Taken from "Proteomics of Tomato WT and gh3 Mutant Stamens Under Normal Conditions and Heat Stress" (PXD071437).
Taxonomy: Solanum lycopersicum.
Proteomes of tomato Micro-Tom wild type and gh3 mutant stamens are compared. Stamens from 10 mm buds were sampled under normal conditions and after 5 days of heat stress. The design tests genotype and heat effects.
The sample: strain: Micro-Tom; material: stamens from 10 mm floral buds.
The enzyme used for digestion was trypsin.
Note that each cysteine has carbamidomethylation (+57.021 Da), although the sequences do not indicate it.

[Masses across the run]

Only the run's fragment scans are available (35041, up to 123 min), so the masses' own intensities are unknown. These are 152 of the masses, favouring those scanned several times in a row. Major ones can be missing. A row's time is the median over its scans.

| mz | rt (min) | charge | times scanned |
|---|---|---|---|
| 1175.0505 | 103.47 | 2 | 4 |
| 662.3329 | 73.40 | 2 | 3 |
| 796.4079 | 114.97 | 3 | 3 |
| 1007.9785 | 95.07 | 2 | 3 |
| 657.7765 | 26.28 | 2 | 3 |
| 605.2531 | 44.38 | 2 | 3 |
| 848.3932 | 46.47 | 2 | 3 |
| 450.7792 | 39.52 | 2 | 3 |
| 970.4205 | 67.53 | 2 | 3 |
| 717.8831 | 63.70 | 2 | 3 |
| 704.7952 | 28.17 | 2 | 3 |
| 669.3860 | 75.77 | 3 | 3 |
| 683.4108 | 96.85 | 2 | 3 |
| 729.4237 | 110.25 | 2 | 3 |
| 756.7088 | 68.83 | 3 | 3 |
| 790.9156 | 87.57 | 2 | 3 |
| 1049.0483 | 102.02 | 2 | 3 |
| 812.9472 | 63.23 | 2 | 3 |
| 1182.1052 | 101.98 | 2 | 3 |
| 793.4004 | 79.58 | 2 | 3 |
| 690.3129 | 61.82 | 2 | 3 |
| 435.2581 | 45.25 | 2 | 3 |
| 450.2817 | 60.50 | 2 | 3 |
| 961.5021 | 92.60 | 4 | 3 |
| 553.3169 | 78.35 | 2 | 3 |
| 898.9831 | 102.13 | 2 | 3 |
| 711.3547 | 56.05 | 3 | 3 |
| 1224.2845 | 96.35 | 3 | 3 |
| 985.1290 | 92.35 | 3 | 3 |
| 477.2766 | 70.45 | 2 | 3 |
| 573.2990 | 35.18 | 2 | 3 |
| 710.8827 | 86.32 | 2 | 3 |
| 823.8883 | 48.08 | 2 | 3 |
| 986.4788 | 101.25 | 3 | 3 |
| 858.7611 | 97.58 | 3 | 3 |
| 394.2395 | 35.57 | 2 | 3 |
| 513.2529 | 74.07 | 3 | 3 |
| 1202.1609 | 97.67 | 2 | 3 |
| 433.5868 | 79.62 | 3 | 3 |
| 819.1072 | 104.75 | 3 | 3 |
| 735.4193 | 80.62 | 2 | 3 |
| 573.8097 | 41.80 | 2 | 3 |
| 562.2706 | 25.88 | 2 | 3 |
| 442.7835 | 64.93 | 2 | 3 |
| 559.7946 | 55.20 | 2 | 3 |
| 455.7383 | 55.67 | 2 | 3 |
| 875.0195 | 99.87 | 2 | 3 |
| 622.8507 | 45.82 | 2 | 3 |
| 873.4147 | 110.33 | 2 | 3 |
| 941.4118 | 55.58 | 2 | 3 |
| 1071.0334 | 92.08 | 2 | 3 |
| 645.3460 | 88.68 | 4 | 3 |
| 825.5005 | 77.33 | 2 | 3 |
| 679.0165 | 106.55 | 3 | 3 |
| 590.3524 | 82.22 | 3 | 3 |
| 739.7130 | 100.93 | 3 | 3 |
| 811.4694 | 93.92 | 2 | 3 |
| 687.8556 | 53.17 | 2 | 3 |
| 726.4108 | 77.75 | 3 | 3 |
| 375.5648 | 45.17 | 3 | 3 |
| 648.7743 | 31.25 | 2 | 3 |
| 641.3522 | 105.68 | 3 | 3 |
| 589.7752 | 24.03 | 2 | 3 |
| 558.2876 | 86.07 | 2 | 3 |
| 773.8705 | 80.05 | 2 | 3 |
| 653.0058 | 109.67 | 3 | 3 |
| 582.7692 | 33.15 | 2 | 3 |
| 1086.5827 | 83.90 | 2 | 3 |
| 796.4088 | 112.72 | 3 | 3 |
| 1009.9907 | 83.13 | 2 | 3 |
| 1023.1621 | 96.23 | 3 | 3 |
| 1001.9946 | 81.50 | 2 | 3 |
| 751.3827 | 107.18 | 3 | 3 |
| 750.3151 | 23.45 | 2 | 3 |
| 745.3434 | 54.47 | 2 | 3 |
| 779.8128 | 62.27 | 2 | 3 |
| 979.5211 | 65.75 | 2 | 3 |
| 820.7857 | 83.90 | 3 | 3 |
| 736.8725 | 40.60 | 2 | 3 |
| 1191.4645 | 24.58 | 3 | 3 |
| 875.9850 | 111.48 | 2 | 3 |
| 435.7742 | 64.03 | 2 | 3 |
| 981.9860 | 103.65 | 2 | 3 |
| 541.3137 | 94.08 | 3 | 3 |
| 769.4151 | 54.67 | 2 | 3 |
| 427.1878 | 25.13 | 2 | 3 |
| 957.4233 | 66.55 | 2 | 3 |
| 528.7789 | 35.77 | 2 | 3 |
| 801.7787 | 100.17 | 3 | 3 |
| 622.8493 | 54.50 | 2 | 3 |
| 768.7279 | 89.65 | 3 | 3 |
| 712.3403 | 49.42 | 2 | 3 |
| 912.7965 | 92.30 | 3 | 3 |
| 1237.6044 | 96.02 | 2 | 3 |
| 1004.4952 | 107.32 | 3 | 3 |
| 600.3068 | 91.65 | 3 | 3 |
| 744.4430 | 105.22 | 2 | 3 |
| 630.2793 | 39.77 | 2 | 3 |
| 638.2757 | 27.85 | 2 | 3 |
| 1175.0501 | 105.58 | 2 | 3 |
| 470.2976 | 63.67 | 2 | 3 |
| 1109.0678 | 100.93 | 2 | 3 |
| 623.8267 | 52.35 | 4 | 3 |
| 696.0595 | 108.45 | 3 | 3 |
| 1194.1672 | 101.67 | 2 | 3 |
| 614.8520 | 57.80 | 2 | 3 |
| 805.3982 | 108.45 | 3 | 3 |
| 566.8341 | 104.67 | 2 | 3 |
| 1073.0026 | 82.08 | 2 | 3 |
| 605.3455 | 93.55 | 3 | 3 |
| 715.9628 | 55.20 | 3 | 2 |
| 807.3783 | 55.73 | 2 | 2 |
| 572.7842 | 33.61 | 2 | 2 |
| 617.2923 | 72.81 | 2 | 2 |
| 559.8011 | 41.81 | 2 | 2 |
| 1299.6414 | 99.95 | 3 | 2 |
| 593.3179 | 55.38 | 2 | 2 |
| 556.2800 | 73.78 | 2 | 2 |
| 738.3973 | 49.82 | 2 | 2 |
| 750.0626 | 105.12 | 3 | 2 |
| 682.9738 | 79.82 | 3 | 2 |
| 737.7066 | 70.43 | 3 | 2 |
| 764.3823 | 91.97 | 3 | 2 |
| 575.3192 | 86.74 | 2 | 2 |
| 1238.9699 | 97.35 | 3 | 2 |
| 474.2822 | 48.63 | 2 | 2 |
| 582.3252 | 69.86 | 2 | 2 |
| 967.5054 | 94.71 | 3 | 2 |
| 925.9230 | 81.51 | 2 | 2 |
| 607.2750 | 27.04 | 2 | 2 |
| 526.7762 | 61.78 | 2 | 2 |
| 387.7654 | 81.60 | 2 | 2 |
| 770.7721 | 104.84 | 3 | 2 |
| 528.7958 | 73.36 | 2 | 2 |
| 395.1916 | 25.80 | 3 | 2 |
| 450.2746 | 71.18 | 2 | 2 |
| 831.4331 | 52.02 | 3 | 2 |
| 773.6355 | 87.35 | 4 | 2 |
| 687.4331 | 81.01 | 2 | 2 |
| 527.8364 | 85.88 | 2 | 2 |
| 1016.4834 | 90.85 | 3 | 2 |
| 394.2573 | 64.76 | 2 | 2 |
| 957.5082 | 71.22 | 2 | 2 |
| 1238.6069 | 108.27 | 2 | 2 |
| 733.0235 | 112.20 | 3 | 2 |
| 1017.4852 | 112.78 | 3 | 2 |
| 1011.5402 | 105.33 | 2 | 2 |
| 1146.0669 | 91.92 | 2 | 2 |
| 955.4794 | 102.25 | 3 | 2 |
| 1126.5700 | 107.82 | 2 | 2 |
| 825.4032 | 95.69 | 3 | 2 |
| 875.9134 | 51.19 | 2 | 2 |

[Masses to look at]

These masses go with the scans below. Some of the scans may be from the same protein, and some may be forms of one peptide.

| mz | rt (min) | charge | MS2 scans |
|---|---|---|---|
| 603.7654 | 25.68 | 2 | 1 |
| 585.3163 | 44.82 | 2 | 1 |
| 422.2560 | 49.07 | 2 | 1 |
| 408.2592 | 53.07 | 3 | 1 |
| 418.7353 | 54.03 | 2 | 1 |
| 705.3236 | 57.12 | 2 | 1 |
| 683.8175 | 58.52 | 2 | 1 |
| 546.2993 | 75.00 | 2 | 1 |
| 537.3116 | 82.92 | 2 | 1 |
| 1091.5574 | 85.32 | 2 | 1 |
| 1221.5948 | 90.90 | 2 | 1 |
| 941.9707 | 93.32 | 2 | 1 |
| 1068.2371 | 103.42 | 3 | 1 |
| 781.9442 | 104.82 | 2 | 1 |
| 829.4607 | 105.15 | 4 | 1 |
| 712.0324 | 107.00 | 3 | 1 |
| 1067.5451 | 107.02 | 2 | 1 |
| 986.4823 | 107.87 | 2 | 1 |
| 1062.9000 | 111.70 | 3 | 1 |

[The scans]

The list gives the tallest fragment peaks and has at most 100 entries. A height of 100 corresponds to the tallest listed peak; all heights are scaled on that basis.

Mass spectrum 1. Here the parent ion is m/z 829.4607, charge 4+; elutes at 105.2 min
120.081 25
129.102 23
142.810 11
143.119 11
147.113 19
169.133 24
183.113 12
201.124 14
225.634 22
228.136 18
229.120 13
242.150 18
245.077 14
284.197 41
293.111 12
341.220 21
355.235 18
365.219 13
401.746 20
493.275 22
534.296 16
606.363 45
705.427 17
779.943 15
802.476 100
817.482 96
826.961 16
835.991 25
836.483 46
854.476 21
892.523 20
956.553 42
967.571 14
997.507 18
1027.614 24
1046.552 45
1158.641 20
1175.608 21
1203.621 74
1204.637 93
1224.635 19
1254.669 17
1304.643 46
Assignment: KLYELGLPLMKPSSIIQVEEDEPVLQAFK (confidence 90%)
Protein: CBS domain-containing protein (LOC101262200, A0A3Q7FNR9)
Annotated peaks:
| m/z | ion |
|---|---|
| 147.113 | y1 |
| 365.219 | y3 |
| 183.113 | y3++ |
| 493.275 | y4 |
| 606.363 | y5 |
| 705.427 | y6 |
| 802.476 | y7 |
| 401.746 | y7++ |
| 1046.552 | y9 |
| 1175.608 | y10 |
| 1304.643 | y11 |
| 534.296 | b4 |
| 817.482 | b7 |
| 1027.614 | b9 |
| 1158.641 | b10 |
| 835.991 | b15++ |
| 892.523 | b16++ |
| 956.553 | b17++ |
| 129.102 | y1-H2O |
| 826.961 | b15-H2O++ |
| 201.124 | internal SI |
| 228.136 | internal QV |
| 229.120 | internal VE |
| 242.150 | internal IQ |
| 245.077 | internal ED |
| 284.197 | internal LGL |
| 293.111 | internal YE |
| 341.220 | internal IQV |
| 355.235 | internal IIQ |
| 120.081 | imm. F |

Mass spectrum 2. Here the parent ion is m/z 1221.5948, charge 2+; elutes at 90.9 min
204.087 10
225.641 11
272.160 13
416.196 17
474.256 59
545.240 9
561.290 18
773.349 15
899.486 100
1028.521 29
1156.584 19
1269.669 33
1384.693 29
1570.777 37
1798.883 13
Assignment: VGMQVEDLWDIQEPQLSPTEK (confidence 99%)
Protein: CBS domain-containing protein (LOC101262200, A0A3Q7FNR9)
Annotated peaks:
| m/z | ion |
|---|---|
| 474.256 | y4 |
| 561.290 | y5 |
| 899.486 | y8 |
| 1028.521 | y9 |
| 1156.584 | y10 |
| 1269.669 | y11 |
| 1384.693 | y12 |
| 1570.777 | y13 |
| 1798.883 | y15 |
| 416.196 | b4 |

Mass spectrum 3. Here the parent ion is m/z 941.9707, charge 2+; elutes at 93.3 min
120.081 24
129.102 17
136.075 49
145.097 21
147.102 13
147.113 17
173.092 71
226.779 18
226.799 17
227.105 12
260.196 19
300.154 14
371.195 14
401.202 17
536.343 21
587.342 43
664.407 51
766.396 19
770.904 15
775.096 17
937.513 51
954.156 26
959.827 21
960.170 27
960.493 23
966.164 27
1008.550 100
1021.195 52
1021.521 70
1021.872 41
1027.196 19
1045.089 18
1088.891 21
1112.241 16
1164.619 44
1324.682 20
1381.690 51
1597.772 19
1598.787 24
Assignment: TALDTGCGVASWGAYLLK (confidence 99%)
Protein: Methyltransferase (LOC101261439, A0A3Q7HS61)
Annotated peaks:
| m/z | ion |
|---|---|
| 147.113 | y1 |
| 260.196 | y2 |
| 536.343 | y4 |
| 664.407 | y6 |
| 937.513 | y8 |
| 1008.550 | y9 |
| 1324.682 | y12 |
| 1381.690 | y13 |
| 1597.772 | y15 |
| 173.092 | b2 |
| 401.202 | b4 |
| 129.102 | y1-H2O |
| 145.097 | a2 |
| 300.154 | internal ALD |
| 136.075 | imm. Y |
| 1598.787 | y15 isotope |

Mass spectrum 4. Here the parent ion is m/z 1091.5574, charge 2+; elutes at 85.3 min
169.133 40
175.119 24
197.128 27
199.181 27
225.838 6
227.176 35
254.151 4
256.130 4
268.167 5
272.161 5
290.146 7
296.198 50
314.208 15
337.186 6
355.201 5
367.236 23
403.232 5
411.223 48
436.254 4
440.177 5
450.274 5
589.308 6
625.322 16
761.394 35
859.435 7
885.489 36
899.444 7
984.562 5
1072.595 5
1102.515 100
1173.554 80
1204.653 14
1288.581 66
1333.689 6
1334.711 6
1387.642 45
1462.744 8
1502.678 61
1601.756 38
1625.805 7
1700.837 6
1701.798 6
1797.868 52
Assignment: ILSAPVVDVDAPEDATWIDR (confidence 99%)
Protein: CBS domain-containing protein (LOC101262200, A0A3Q7FNR9)
Annotated peaks:
| m/z | ion |
|---|---|
| 175.119 | y1 |
| 290.146 | y2 |
| 403.232 | y3 |
| 589.308 | y4 |
| 761.394 | y6 |
| 1102.515 | y9 |
| 1173.554 | y10 |
| 1288.581 | y11 |
| 1387.642 | y12 |
| 1502.678 | y13 |
| 1601.756 | y14 |
| 1797.868 | y16 |
| 899.444 | y16++ |
| 227.176 | b2 |
| 314.208 | b3 |
| 296.198 | b3-H2O |
| 367.236 | b4-H2O |
| 199.181 | a2 |
| 169.133 | internal PV-CO |
| 197.128 | internal PV |
| 254.151 | internal LSA-H2O |
| 256.130 | internal SAP |
| 268.167 | internal APV |
| 272.161 | internal LSA |
| 355.201 | internal SAPV |
| 411.223 | internal PVVD |
| 625.322 | internal PVVDVD |

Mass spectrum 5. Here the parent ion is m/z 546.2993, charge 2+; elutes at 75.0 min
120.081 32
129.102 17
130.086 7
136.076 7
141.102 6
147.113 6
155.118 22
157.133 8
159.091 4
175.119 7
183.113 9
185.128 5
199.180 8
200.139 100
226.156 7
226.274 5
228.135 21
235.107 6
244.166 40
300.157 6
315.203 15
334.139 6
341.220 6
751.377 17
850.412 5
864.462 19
Assignment: NILAMSFAPK (confidence 99%)
Protein: Methyltransferase (LOC101261439, A0A3Q7HS61)
Annotated peaks:
| m/z | ion |
|---|---|
| 147.113 | y1 |
| 244.166 | y2 |
| 315.203 | y3 |
| 751.377 | y7 |
| 864.462 | y8 |
| 228.135 | b2 |
| 341.220 | b3 |
| 129.102 | y1-H2O |
| 130.086 | y1-NH3 |
| 226.156 | y2-H2O |
| 200.139 | a2 |
| 157.133 | internal LA-CO |
| 185.128 | internal LA |
| 235.107 | internal SF |
| 120.081 | imm. F |

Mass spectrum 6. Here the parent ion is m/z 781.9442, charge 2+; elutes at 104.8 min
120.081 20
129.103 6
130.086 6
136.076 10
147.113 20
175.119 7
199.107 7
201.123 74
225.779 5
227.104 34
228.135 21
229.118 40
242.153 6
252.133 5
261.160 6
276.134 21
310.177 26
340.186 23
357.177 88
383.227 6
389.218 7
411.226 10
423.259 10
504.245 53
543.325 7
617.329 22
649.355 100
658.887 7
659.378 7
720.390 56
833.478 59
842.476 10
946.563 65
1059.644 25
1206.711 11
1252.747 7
Assignment: DIQFLLIAPEIYK (confidence 99%)
Protein: CBS domain-containing protein (LOC101262200, A0A3Q7FNR9)
Annotated peaks:
| m/z | ion |
|---|---|
| 147.113 | y1 |
| 310.177 | y2 |
| 423.259 | y3 |
| 649.355 | y5 |
| 720.390 | y6 |
| 833.478 | y7 |
| 946.563 | y8 |
| 1059.644 | y9 |
| 1206.711 | y10 |
| 229.118 | b2 |
| 357.177 | b3 |
| 504.245 | b4 |
| 617.329 | b5 |
| 129.103 | y1-H2O |
| 130.086 | y1-NH3 |
| 658.887 | y11-H2O++ |
| 659.378 | y11-NH3++ |
| 201.123 | a2 |
| 199.107 | internal PE-CO |
| 227.104 | internal PE |
| 261.160 | internal FL |
| 276.134 | internal QF |
| 340.186 | internal PEI |
| 389.218 | internal IQF |
| 411.226 | internal IAPE |
| 120.081 | imm. F |
| 136.076 | imm. Y |

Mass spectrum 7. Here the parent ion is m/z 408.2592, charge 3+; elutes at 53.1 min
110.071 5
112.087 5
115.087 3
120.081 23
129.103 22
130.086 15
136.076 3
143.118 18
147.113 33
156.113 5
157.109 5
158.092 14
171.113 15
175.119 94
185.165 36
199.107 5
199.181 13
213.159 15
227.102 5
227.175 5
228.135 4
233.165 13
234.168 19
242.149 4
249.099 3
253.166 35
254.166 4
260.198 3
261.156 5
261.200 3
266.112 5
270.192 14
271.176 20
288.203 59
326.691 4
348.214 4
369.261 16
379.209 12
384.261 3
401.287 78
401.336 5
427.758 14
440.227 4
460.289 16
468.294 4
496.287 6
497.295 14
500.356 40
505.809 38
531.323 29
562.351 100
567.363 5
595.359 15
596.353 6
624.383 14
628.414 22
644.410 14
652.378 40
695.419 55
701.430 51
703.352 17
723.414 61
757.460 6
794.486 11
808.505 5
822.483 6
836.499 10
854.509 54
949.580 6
Assignment: VLRPEGAVILR (confidence 99%)
Protein: Methyltransferase (LOC101261439, A0A3Q7HS61)
Annotated peaks:
| m/z | ion |
|---|---|
| 175.119 | y1 |
| 288.203 | y2 |
| 401.287 | y3 |
| 500.356 | y4 |
| 628.414 | y6 |
| 757.460 | y7 |
| 854.509 | y8 |
| 427.758 | y8++ |
| 505.809 | y9++ |
| 562.351 | y10++ |
| 213.159 | b2 |
| 369.261 | b3 |
| 595.359 | b5 |
| 652.378 | b6 |
| 326.691 | b6++ |
| 723.414 | b7 |
| 822.483 | b8 |
| 157.109 | y1-H2O |
| 158.092 | y1-NH3 |
| 270.192 | y2-H2O |
| 271.176 | y2-NH3 |
| 384.261 | y3-NH3 |
| 836.499 | y8-H2O |
| 497.295 | y9-NH3++ |
| 185.165 | a2 |
| 567.363 | a5 |
| 624.383 | a6 |
| 695.419 | a7 |
| 794.486 | a8 |
| 143.118 | internal AV-CO |
| 171.113 | internal AV |
| 199.107 | internal PE-CO |
| 199.181 | internal IL-CO |
| 227.102 | internal PE |
| 227.175 | internal IL |
| 228.135 | internal GAV |
| 440.227 | internal RPEG |
| 496.287 | internal LRPE |
| 112.087 | imm. R-NH3 |

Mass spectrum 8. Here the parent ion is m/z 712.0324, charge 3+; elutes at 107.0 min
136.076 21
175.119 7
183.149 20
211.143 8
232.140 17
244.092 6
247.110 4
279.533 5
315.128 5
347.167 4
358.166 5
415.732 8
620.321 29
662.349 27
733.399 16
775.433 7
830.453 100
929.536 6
Assignment: GADAYIDELASVVPIGSGMIR (confidence 90%)
Protein: Methyltransferase (LOC101261439, A0A3Q7HS61)
Annotated peaks:
| m/z | ion |
|---|---|
| 175.119 | y1 |
| 620.321 | y6 |
| 733.399 | y7 |
| 830.453 | y8 |
| 415.732 | y8++ |
| 929.536 | y9 |
| 244.092 | b3 |
| 315.128 | b4 |
| 183.149 | internal PI-CO |
| 211.143 | internal PI |
| 136.076 | imm. Y |

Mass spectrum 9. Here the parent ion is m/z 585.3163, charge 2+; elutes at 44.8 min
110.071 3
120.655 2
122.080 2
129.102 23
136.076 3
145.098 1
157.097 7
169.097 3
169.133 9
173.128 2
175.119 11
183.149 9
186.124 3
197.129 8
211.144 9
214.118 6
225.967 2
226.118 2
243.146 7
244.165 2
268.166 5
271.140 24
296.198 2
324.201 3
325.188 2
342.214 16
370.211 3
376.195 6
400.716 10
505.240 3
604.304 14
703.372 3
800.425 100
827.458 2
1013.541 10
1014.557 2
Assignment: GVGGVPVVESGGR (confidence 99%)
Protein: CBS domain-containing protein (LOC101262200, A0A3Q7FNR9)
Annotated peaks:
| m/z | ion |
|---|---|
| 175.119 | y1 |
| 376.195 | y4 |
| 505.240 | y5 |
| 604.304 | y6 |
| 703.372 | y7 |
| 800.425 | y8 |
| 400.716 | y8++ |
| 1013.541 | y11 |
| 157.097 | b2 |
| 214.118 | b3 |
| 271.140 | b4 |
| 370.211 | b5 |
| 129.102 | a2 |
| 186.124 | a3 |
| 243.146 | a4 |
| 342.214 | a5 |
| 169.133 | internal VP-CO |
| 197.129 | internal VP |
| 296.198 | internal VPV |

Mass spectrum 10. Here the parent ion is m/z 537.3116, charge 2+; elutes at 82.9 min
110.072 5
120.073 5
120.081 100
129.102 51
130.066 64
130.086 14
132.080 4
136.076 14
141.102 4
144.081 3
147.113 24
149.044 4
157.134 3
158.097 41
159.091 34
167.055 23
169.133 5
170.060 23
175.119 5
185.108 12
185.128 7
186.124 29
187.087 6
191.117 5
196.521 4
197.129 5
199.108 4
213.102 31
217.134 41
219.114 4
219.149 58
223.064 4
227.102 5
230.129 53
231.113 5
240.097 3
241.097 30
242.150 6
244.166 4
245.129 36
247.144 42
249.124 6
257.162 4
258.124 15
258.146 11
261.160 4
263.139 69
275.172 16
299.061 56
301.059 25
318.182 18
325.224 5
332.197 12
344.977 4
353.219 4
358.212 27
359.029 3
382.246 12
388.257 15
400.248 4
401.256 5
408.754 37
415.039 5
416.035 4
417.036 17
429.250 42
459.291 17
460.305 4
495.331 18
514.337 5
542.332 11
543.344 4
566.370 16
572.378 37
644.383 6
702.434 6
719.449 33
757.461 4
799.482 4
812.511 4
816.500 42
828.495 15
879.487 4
Assignment: WAPFLALQK (confidence 99%)
Protein: CBS domain-containing protein (LOC101262200, A0A3Q7FNR9)
Annotated peaks:
| m/z | ion |
|---|---|
| 147.113 | y1 |
| 275.172 | y2 |
| 388.257 | y3 |
| 459.291 | y4 |
| 572.378 | y5 |
| 719.449 | y6 |
| 816.500 | y7 |
| 408.754 | y7++ |
| 258.124 | b2 |
| 129.102 | y1-H2O |
| 130.086 | y1-NH3 |
| 257.162 | y2-H2O |
| 258.146 | y2-NH3 |
| 230.129 | a2 |
| 332.197 | internal FLA |
| 358.212 | internal PFL |
| 429.250 | internal APFL |
| 542.332 | internal PFLAL |
| 120.081 | imm. F |
| 159.091 | imm. W |

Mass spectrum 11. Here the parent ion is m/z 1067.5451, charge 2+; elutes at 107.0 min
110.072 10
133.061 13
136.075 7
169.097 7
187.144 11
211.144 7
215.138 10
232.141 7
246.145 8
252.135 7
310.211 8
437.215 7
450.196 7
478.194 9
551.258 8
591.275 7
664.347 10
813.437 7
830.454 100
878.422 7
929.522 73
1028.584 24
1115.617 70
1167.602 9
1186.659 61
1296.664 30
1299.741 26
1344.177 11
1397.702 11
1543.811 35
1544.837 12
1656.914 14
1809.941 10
Assignment: GADAYIDELASVVPIGSGMIR (confidence 90%)
Protein: Methyltransferase (LOC101261439, A0A3Q7HS61)
Annotated peaks:
| m/z | ion |
|---|---|
| 830.454 | y8 |
| 929.522 | y9 |
| 1028.584 | y10 |
| 1115.617 | y11 |
| 1186.659 | y12 |
| 1299.741 | y13 |
| 1543.811 | y15 |
| 478.194 | b5 |
| 591.275 | b6 |
| 450.196 | a5 |
| 211.144 | internal PI |
| 310.211 | internal VPI |
| 136.075 | imm. Y |

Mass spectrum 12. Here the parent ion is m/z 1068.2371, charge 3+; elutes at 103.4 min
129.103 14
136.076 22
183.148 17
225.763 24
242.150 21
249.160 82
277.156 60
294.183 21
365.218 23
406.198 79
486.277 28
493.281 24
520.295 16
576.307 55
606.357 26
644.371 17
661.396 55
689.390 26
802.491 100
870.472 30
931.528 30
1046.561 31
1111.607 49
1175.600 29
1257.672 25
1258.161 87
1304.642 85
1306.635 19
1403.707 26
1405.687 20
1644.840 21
Compared with scan 1, the neutral mass is about 112.12 Da lighter. Recurring here: scan 1's y3, y4, y5, y7, y10 and y11.
Assignment: LYELGLPLM[Oxidation]KPSSIIQVEEDEPVLQAFK (confidence 99%)
Protein: CBS domain-containing protein (LOC101262200, A0A3Q7FNR9)
Annotated peaks:
| m/z | ion |
|---|---|
| 294.183 | y2 |
| 365.218 | y3 |
| 493.281 | y4 |
| 606.357 | y5 |
| 802.491 | y7 |
| 931.528 | y8 |
| 1175.600 | y10 |
| 1304.642 | y11 |
| 1403.707 | y12 |
| 1644.840 | y14 |
| 1257.672 | y22++ |
| 277.156 | b2 |
| 406.198 | b3 |
| 576.307 | b5 |
| 689.390 | b6 |
| 1046.561 | b9 |
| 129.103 | y1-H2O |
| 870.472 | y15-H2O++ |
| 249.160 | a2 |
| 661.396 | a6 |
| 242.150 | internal IQ |
| 486.277 | internal PLM[Oxidation]K |
| 136.076 | imm. Y |

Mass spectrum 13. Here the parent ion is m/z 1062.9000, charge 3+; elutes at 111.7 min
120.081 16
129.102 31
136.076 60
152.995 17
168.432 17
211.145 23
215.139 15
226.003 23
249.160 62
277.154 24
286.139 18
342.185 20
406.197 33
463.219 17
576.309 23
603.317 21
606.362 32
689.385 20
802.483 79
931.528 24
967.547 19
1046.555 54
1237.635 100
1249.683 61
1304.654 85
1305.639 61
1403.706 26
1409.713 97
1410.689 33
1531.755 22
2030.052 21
Relative to scan 12, the neutral mass is about 16.01 Da lighter. Recurring here: scan 12's b3, b5, b6, y5, y7, y8, y11 and y12. Moved by the same mass, divided by the ion's charge: that scan's y22++ to 1249.683.
Assignment: LYELGLPLMKPSSIIQVEEDEPVLQAFK (confidence 90%)
Protein: CBS domain-containing protein (LOC101262200, A0A3Q7FNR9)
Annotated peaks:
| m/z | ion |
|---|---|
| 606.362 | y5 |
| 802.483 | y7 |
| 931.528 | y8 |
| 1046.555 | y9 |
| 1304.654 | y11 |
| 1403.706 | y12 |
| 1531.755 | y13 |
| 1249.683 | y22++ |
| 277.154 | b2 |
| 406.197 | b3 |
| 576.309 | b5 |
| 689.385 | b6 |
| 129.102 | y1-H2O |
| 249.160 | a2 |
| 211.145 | internal LP |
| 342.185 | internal PLM |
| 463.219 | internal YELG |
| 120.081 | imm. F |
| 136.076 | imm. Y |

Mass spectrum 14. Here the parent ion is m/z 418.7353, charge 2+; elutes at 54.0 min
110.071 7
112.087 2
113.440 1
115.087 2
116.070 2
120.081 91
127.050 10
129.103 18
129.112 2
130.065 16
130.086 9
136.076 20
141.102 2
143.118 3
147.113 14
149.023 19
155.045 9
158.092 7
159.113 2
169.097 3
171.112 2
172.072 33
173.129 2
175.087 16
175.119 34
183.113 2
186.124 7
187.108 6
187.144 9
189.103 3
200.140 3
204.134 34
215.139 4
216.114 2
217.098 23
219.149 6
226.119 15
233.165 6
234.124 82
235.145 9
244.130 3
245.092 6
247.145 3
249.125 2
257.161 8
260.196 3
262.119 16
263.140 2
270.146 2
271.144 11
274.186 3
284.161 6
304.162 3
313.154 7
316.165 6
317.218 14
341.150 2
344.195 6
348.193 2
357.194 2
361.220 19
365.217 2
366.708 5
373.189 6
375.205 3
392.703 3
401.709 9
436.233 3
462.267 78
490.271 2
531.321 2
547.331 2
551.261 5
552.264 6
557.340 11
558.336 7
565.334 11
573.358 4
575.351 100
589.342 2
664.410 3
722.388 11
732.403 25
Assignment: NFLTSVR (confidence 99%)
Protein: CBS domain-containing protein (LOC101262200, A0A3Q7FNR9)
Annotated peaks:
| m/z | ion |
|---|---|
| 175.119 | y1 |
| 274.186 | y2 |
| 361.220 | y3 |
| 462.267 | y4 |
| 575.351 | y5 |
| 262.119 | b2 |
| 375.205 | b3 |
| 158.092 | y1-NH3 |
| 257.161 | y2-NH3 |
| 344.195 | y3-NH3 |
| 557.340 | y5-H2O |
| 245.092 | b2-NH3 |
| 357.194 | b3-H2O |
| 234.124 | a2 |
| 159.113 | internal SV-CO |
| 169.097 | internal SV-H2O |
| 187.108 | internal SV |
| 187.144 | internal LT-CO |
| 215.139 | internal LT |
| 112.087 | imm. R-NH3 |
| 120.081 | imm. F |
| 129.112 | imm. R |

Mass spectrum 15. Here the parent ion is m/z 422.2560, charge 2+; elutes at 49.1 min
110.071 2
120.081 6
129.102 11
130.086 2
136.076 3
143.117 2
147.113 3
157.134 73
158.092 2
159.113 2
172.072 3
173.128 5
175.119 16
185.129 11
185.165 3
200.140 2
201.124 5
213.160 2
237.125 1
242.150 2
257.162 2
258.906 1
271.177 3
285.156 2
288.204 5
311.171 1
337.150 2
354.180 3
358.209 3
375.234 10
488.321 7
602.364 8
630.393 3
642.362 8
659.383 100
Assignment: AIGNISIR (confidence 99%)
Protein: CBS domain-containing protein (LOC101262200, A0A3Q7FNR9)
Annotated peaks:
| m/z | ion |
|---|---|
| 175.119 | y1 |
| 288.204 | y2 |
| 375.234 | y3 |
| 488.321 | y4 |
| 602.364 | y5 |
| 659.383 | y6 |
| 185.129 | b2 |
| 242.150 | b3 |
| 158.092 | y1-NH3 |
| 271.177 | y2-NH3 |
| 358.209 | y3-NH3 |
| 642.362 | y6-NH3 |
| 157.134 | a2 |
| 172.072 | internal GN |
| 173.128 | internal IS-CO |
| 201.124 | internal IS |
| 285.156 | internal IGN |

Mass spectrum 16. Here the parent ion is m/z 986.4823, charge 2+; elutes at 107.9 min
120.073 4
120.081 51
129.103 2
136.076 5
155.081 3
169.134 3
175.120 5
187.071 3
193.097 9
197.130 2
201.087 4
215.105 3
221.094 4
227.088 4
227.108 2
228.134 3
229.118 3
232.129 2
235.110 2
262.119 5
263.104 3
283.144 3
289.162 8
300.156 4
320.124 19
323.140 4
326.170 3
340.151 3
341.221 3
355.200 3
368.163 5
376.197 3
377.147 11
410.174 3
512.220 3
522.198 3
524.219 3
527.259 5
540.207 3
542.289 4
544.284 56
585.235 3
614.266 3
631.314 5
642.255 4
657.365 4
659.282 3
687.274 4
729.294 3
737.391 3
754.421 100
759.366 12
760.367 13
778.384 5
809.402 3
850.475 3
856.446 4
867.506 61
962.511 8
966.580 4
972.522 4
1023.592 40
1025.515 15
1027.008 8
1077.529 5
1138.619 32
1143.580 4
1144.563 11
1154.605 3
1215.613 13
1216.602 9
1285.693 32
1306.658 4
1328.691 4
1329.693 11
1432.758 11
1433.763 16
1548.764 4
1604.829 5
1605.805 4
Assignment: GYFGDFFDGVLPLPANSR (confidence 98%)
Protein: CBS domain-containing protein (LOC101262200, A0A3Q7FNR9)
Annotated peaks:
| m/z | ion |
|---|---|
| 175.120 | y1 |
| 376.197 | y3 |
| 544.284 | y5 |
| 657.365 | y6 |
| 754.421 | y7 |
| 867.506 | y8 |
| 966.580 | y9 |
| 1023.592 | y10 |
| 1138.619 | y11 |
| 1285.693 | y12 |
| 1432.758 | y13 |
| 1604.829 | y15 |
| 221.094 | b2 |
| 368.163 | b3 |
| 540.207 | b5 |
| 687.274 | b6 |
| 527.259 | y5-NH3 |
| 737.391 | y7-NH3 |
| 850.475 | y8-NH3 |
| 522.198 | b5-H2O |
| 193.097 | a2 |
| 659.282 | a6 |
| 235.110 | internal DF-CO |
| 263.104 | internal DF |
| 320.124 | internal FGD |
| 410.174 | internal DFF |
| 120.081 | imm. F |
| 136.076 | imm. Y |
| 1433.763 | y13 isotope |

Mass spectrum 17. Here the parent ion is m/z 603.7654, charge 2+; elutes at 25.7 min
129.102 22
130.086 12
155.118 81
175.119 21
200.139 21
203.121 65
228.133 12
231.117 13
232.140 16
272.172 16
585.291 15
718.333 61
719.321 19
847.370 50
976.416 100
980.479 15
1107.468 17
Assignment: VMEEGCQTPR (confidence 99%)
Protein: CBS domain-containing protein (LOC101262200, A0A3Q7FNR9)
Annotated peaks:
| m/z | ion |
|---|---|
| 175.119 | y1 |
| 272.172 | y2 |
| 718.333 | y6 |
| 847.370 | y7 |
| 976.416 | y8 |
| 1107.468 | y9 |
| 231.117 | b2 |
| 203.121 | a2 |

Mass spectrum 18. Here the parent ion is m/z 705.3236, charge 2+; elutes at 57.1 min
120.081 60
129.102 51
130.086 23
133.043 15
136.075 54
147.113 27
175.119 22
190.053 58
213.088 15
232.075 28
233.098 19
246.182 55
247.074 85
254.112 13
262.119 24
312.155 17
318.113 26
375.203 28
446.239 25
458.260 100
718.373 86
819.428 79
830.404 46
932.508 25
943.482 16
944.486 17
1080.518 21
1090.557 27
Assignment: MDACITPYPDVK (confidence 99%)
Protein: Methyltransferase (LOC101261439, A0A3Q7HS61)
Annotated peaks:
| m/z | ion |
|---|---|
| 147.113 | y1 |
| 246.182 | y2 |
| 458.260 | y4 |
| 718.373 | y6 |
| 819.428 | y7 |
| 932.508 | y8 |
| 247.074 | b2 |
| 318.113 | b3 |
| 129.102 | y1-H2O |
| 130.086 | y1-NH3 |
| 213.088 | internal PD |
| 232.075 | internal AC |
| 312.155 | internal PDV |
| 133.043 | imm. C(cam) |
| 136.075 | imm. Y |

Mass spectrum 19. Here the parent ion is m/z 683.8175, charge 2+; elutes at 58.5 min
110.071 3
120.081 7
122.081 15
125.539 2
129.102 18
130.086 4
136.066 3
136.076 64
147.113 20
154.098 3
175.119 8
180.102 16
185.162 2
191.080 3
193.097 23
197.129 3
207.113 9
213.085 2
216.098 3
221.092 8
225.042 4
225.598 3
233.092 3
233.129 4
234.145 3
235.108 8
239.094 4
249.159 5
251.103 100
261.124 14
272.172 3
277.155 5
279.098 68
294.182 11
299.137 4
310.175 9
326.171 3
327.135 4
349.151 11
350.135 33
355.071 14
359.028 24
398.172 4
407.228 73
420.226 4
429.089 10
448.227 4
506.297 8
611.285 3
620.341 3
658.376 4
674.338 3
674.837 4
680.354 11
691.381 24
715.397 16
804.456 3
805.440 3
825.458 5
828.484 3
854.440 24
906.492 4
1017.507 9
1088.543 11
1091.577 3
Assignment: DYAYYANVPYK (confidence 99%)
Protein: Methyltransferase (LOC101261439, A0A3Q7HS61)
Annotated peaks:
| m/z | ion |
|---|---|
| 147.113 | y1 |
| 310.175 | y2 |
| 407.228 | y3 |
| 506.297 | y4 |
| 620.341 | y5 |
| 691.381 | y6 |
| 854.440 | y7 |
| 1017.507 | y8 |
| 1088.543 | y9 |
| 279.098 | b2 |
| 350.135 | b3 |
| 129.102 | y1-H2O |
| 130.086 | y1-NH3 |
| 251.103 | a2 |
| 197.129 | internal VP |
| 207.113 | internal YA-CO |
| 233.129 | internal PY-CO |
| 235.108 | internal YA |
| 261.124 | internal PY |
| 299.137 | internal YY-CO |
| 327.135 | internal YY |
| 349.151 | internal YAN |
| 398.172 | internal YAY |
| 136.076 | imm. Y |

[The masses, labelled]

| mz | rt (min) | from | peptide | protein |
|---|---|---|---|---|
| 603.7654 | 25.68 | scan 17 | VMEEGCQTPR | CBS domain-containing protein (A0A3Q7FNR9) |
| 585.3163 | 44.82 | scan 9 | GVGGVPVVESGGR | CBS domain-containing protein (A0A3Q7FNR9) |
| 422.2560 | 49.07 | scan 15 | AIGNISIR | CBS domain-containing protein (A0A3Q7FNR9) |
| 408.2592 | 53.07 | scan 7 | VLRPEGAVILR | Methyltransferase (A0A3Q7HS61) |
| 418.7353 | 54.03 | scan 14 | NFLTSVR | CBS domain-containing protein (A0A3Q7FNR9) |
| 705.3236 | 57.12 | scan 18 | MDACITPYPDVK | Methyltransferase (A0A3Q7HS61) |
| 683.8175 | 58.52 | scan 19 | DYAYYANVPYK | Methyltransferase (A0A3Q7HS61) |
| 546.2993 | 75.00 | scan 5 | NILAMSFAPK | Methyltransferase (A0A3Q7HS61) |
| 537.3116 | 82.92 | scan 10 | WAPFLALQK | CBS domain-containing protein (A0A3Q7FNR9) |
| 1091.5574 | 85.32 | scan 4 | ILSAPVVDVDAPEDATWIDR | CBS domain-containing protein (A0A3Q7FNR9) |
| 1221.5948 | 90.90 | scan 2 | VGMQVEDLWDIQEPQLSPTEK | CBS domain-containing protein (A0A3Q7FNR9) |
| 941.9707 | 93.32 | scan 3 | TALDTGCGVASWGAYLLK | Methyltransferase (A0A3Q7HS61) |
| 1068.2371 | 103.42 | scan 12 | LYELGLPLM[Oxidation]KPSSIIQVEEDEPVLQAFK | CBS domain-containing protein (A0A3Q7FNR9) |
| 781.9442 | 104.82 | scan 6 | DIQFLLIAPEIYK | CBS domain-containing protein (A0A3Q7FNR9) |
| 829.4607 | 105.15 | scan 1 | KLYELGLPLMKPSSIIQVEEDEPVLQAFK | CBS domain-containing protein (A0A3Q7FNR9) |
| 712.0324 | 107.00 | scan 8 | GADAYIDELASVVPIGSGMIR | Methyltransferase (A0A3Q7HS61) |
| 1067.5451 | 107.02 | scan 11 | GADAYIDELASVVPIGSGMIR | Methyltransferase (A0A3Q7HS61) |
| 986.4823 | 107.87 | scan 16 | GYFGDFFDGVLPLPANSR | CBS domain-containing protein (A0A3Q7FNR9) |
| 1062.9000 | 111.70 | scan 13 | LYELGLPLMKPSSIIQVEEDEPVLQAFK | CBS domain-containing protein (A0A3Q7FNR9) |

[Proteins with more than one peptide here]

- Scans 1, 2, 4, 6, 9, 10, 12, 13, 14, 15, 16 and 17: 11 peptides of CBS domain-containing protein (LOC101262200, A0A3Q7FNR9). These scans cover residues 2-11, 17-37, 79-98, 191-199, 257-285, 291-303, 305-325, 334-340 and 408-425 of its 426 residues.
- Scans 3, 5, 7, 8, 11, 18 and 19: 6 peptides of Methyltransferase (LOC101261439, A0A3Q7HS61). These scans cover residues 148-158, 189-227, 229-238, 386-397 and 550-560 of its 616 residues.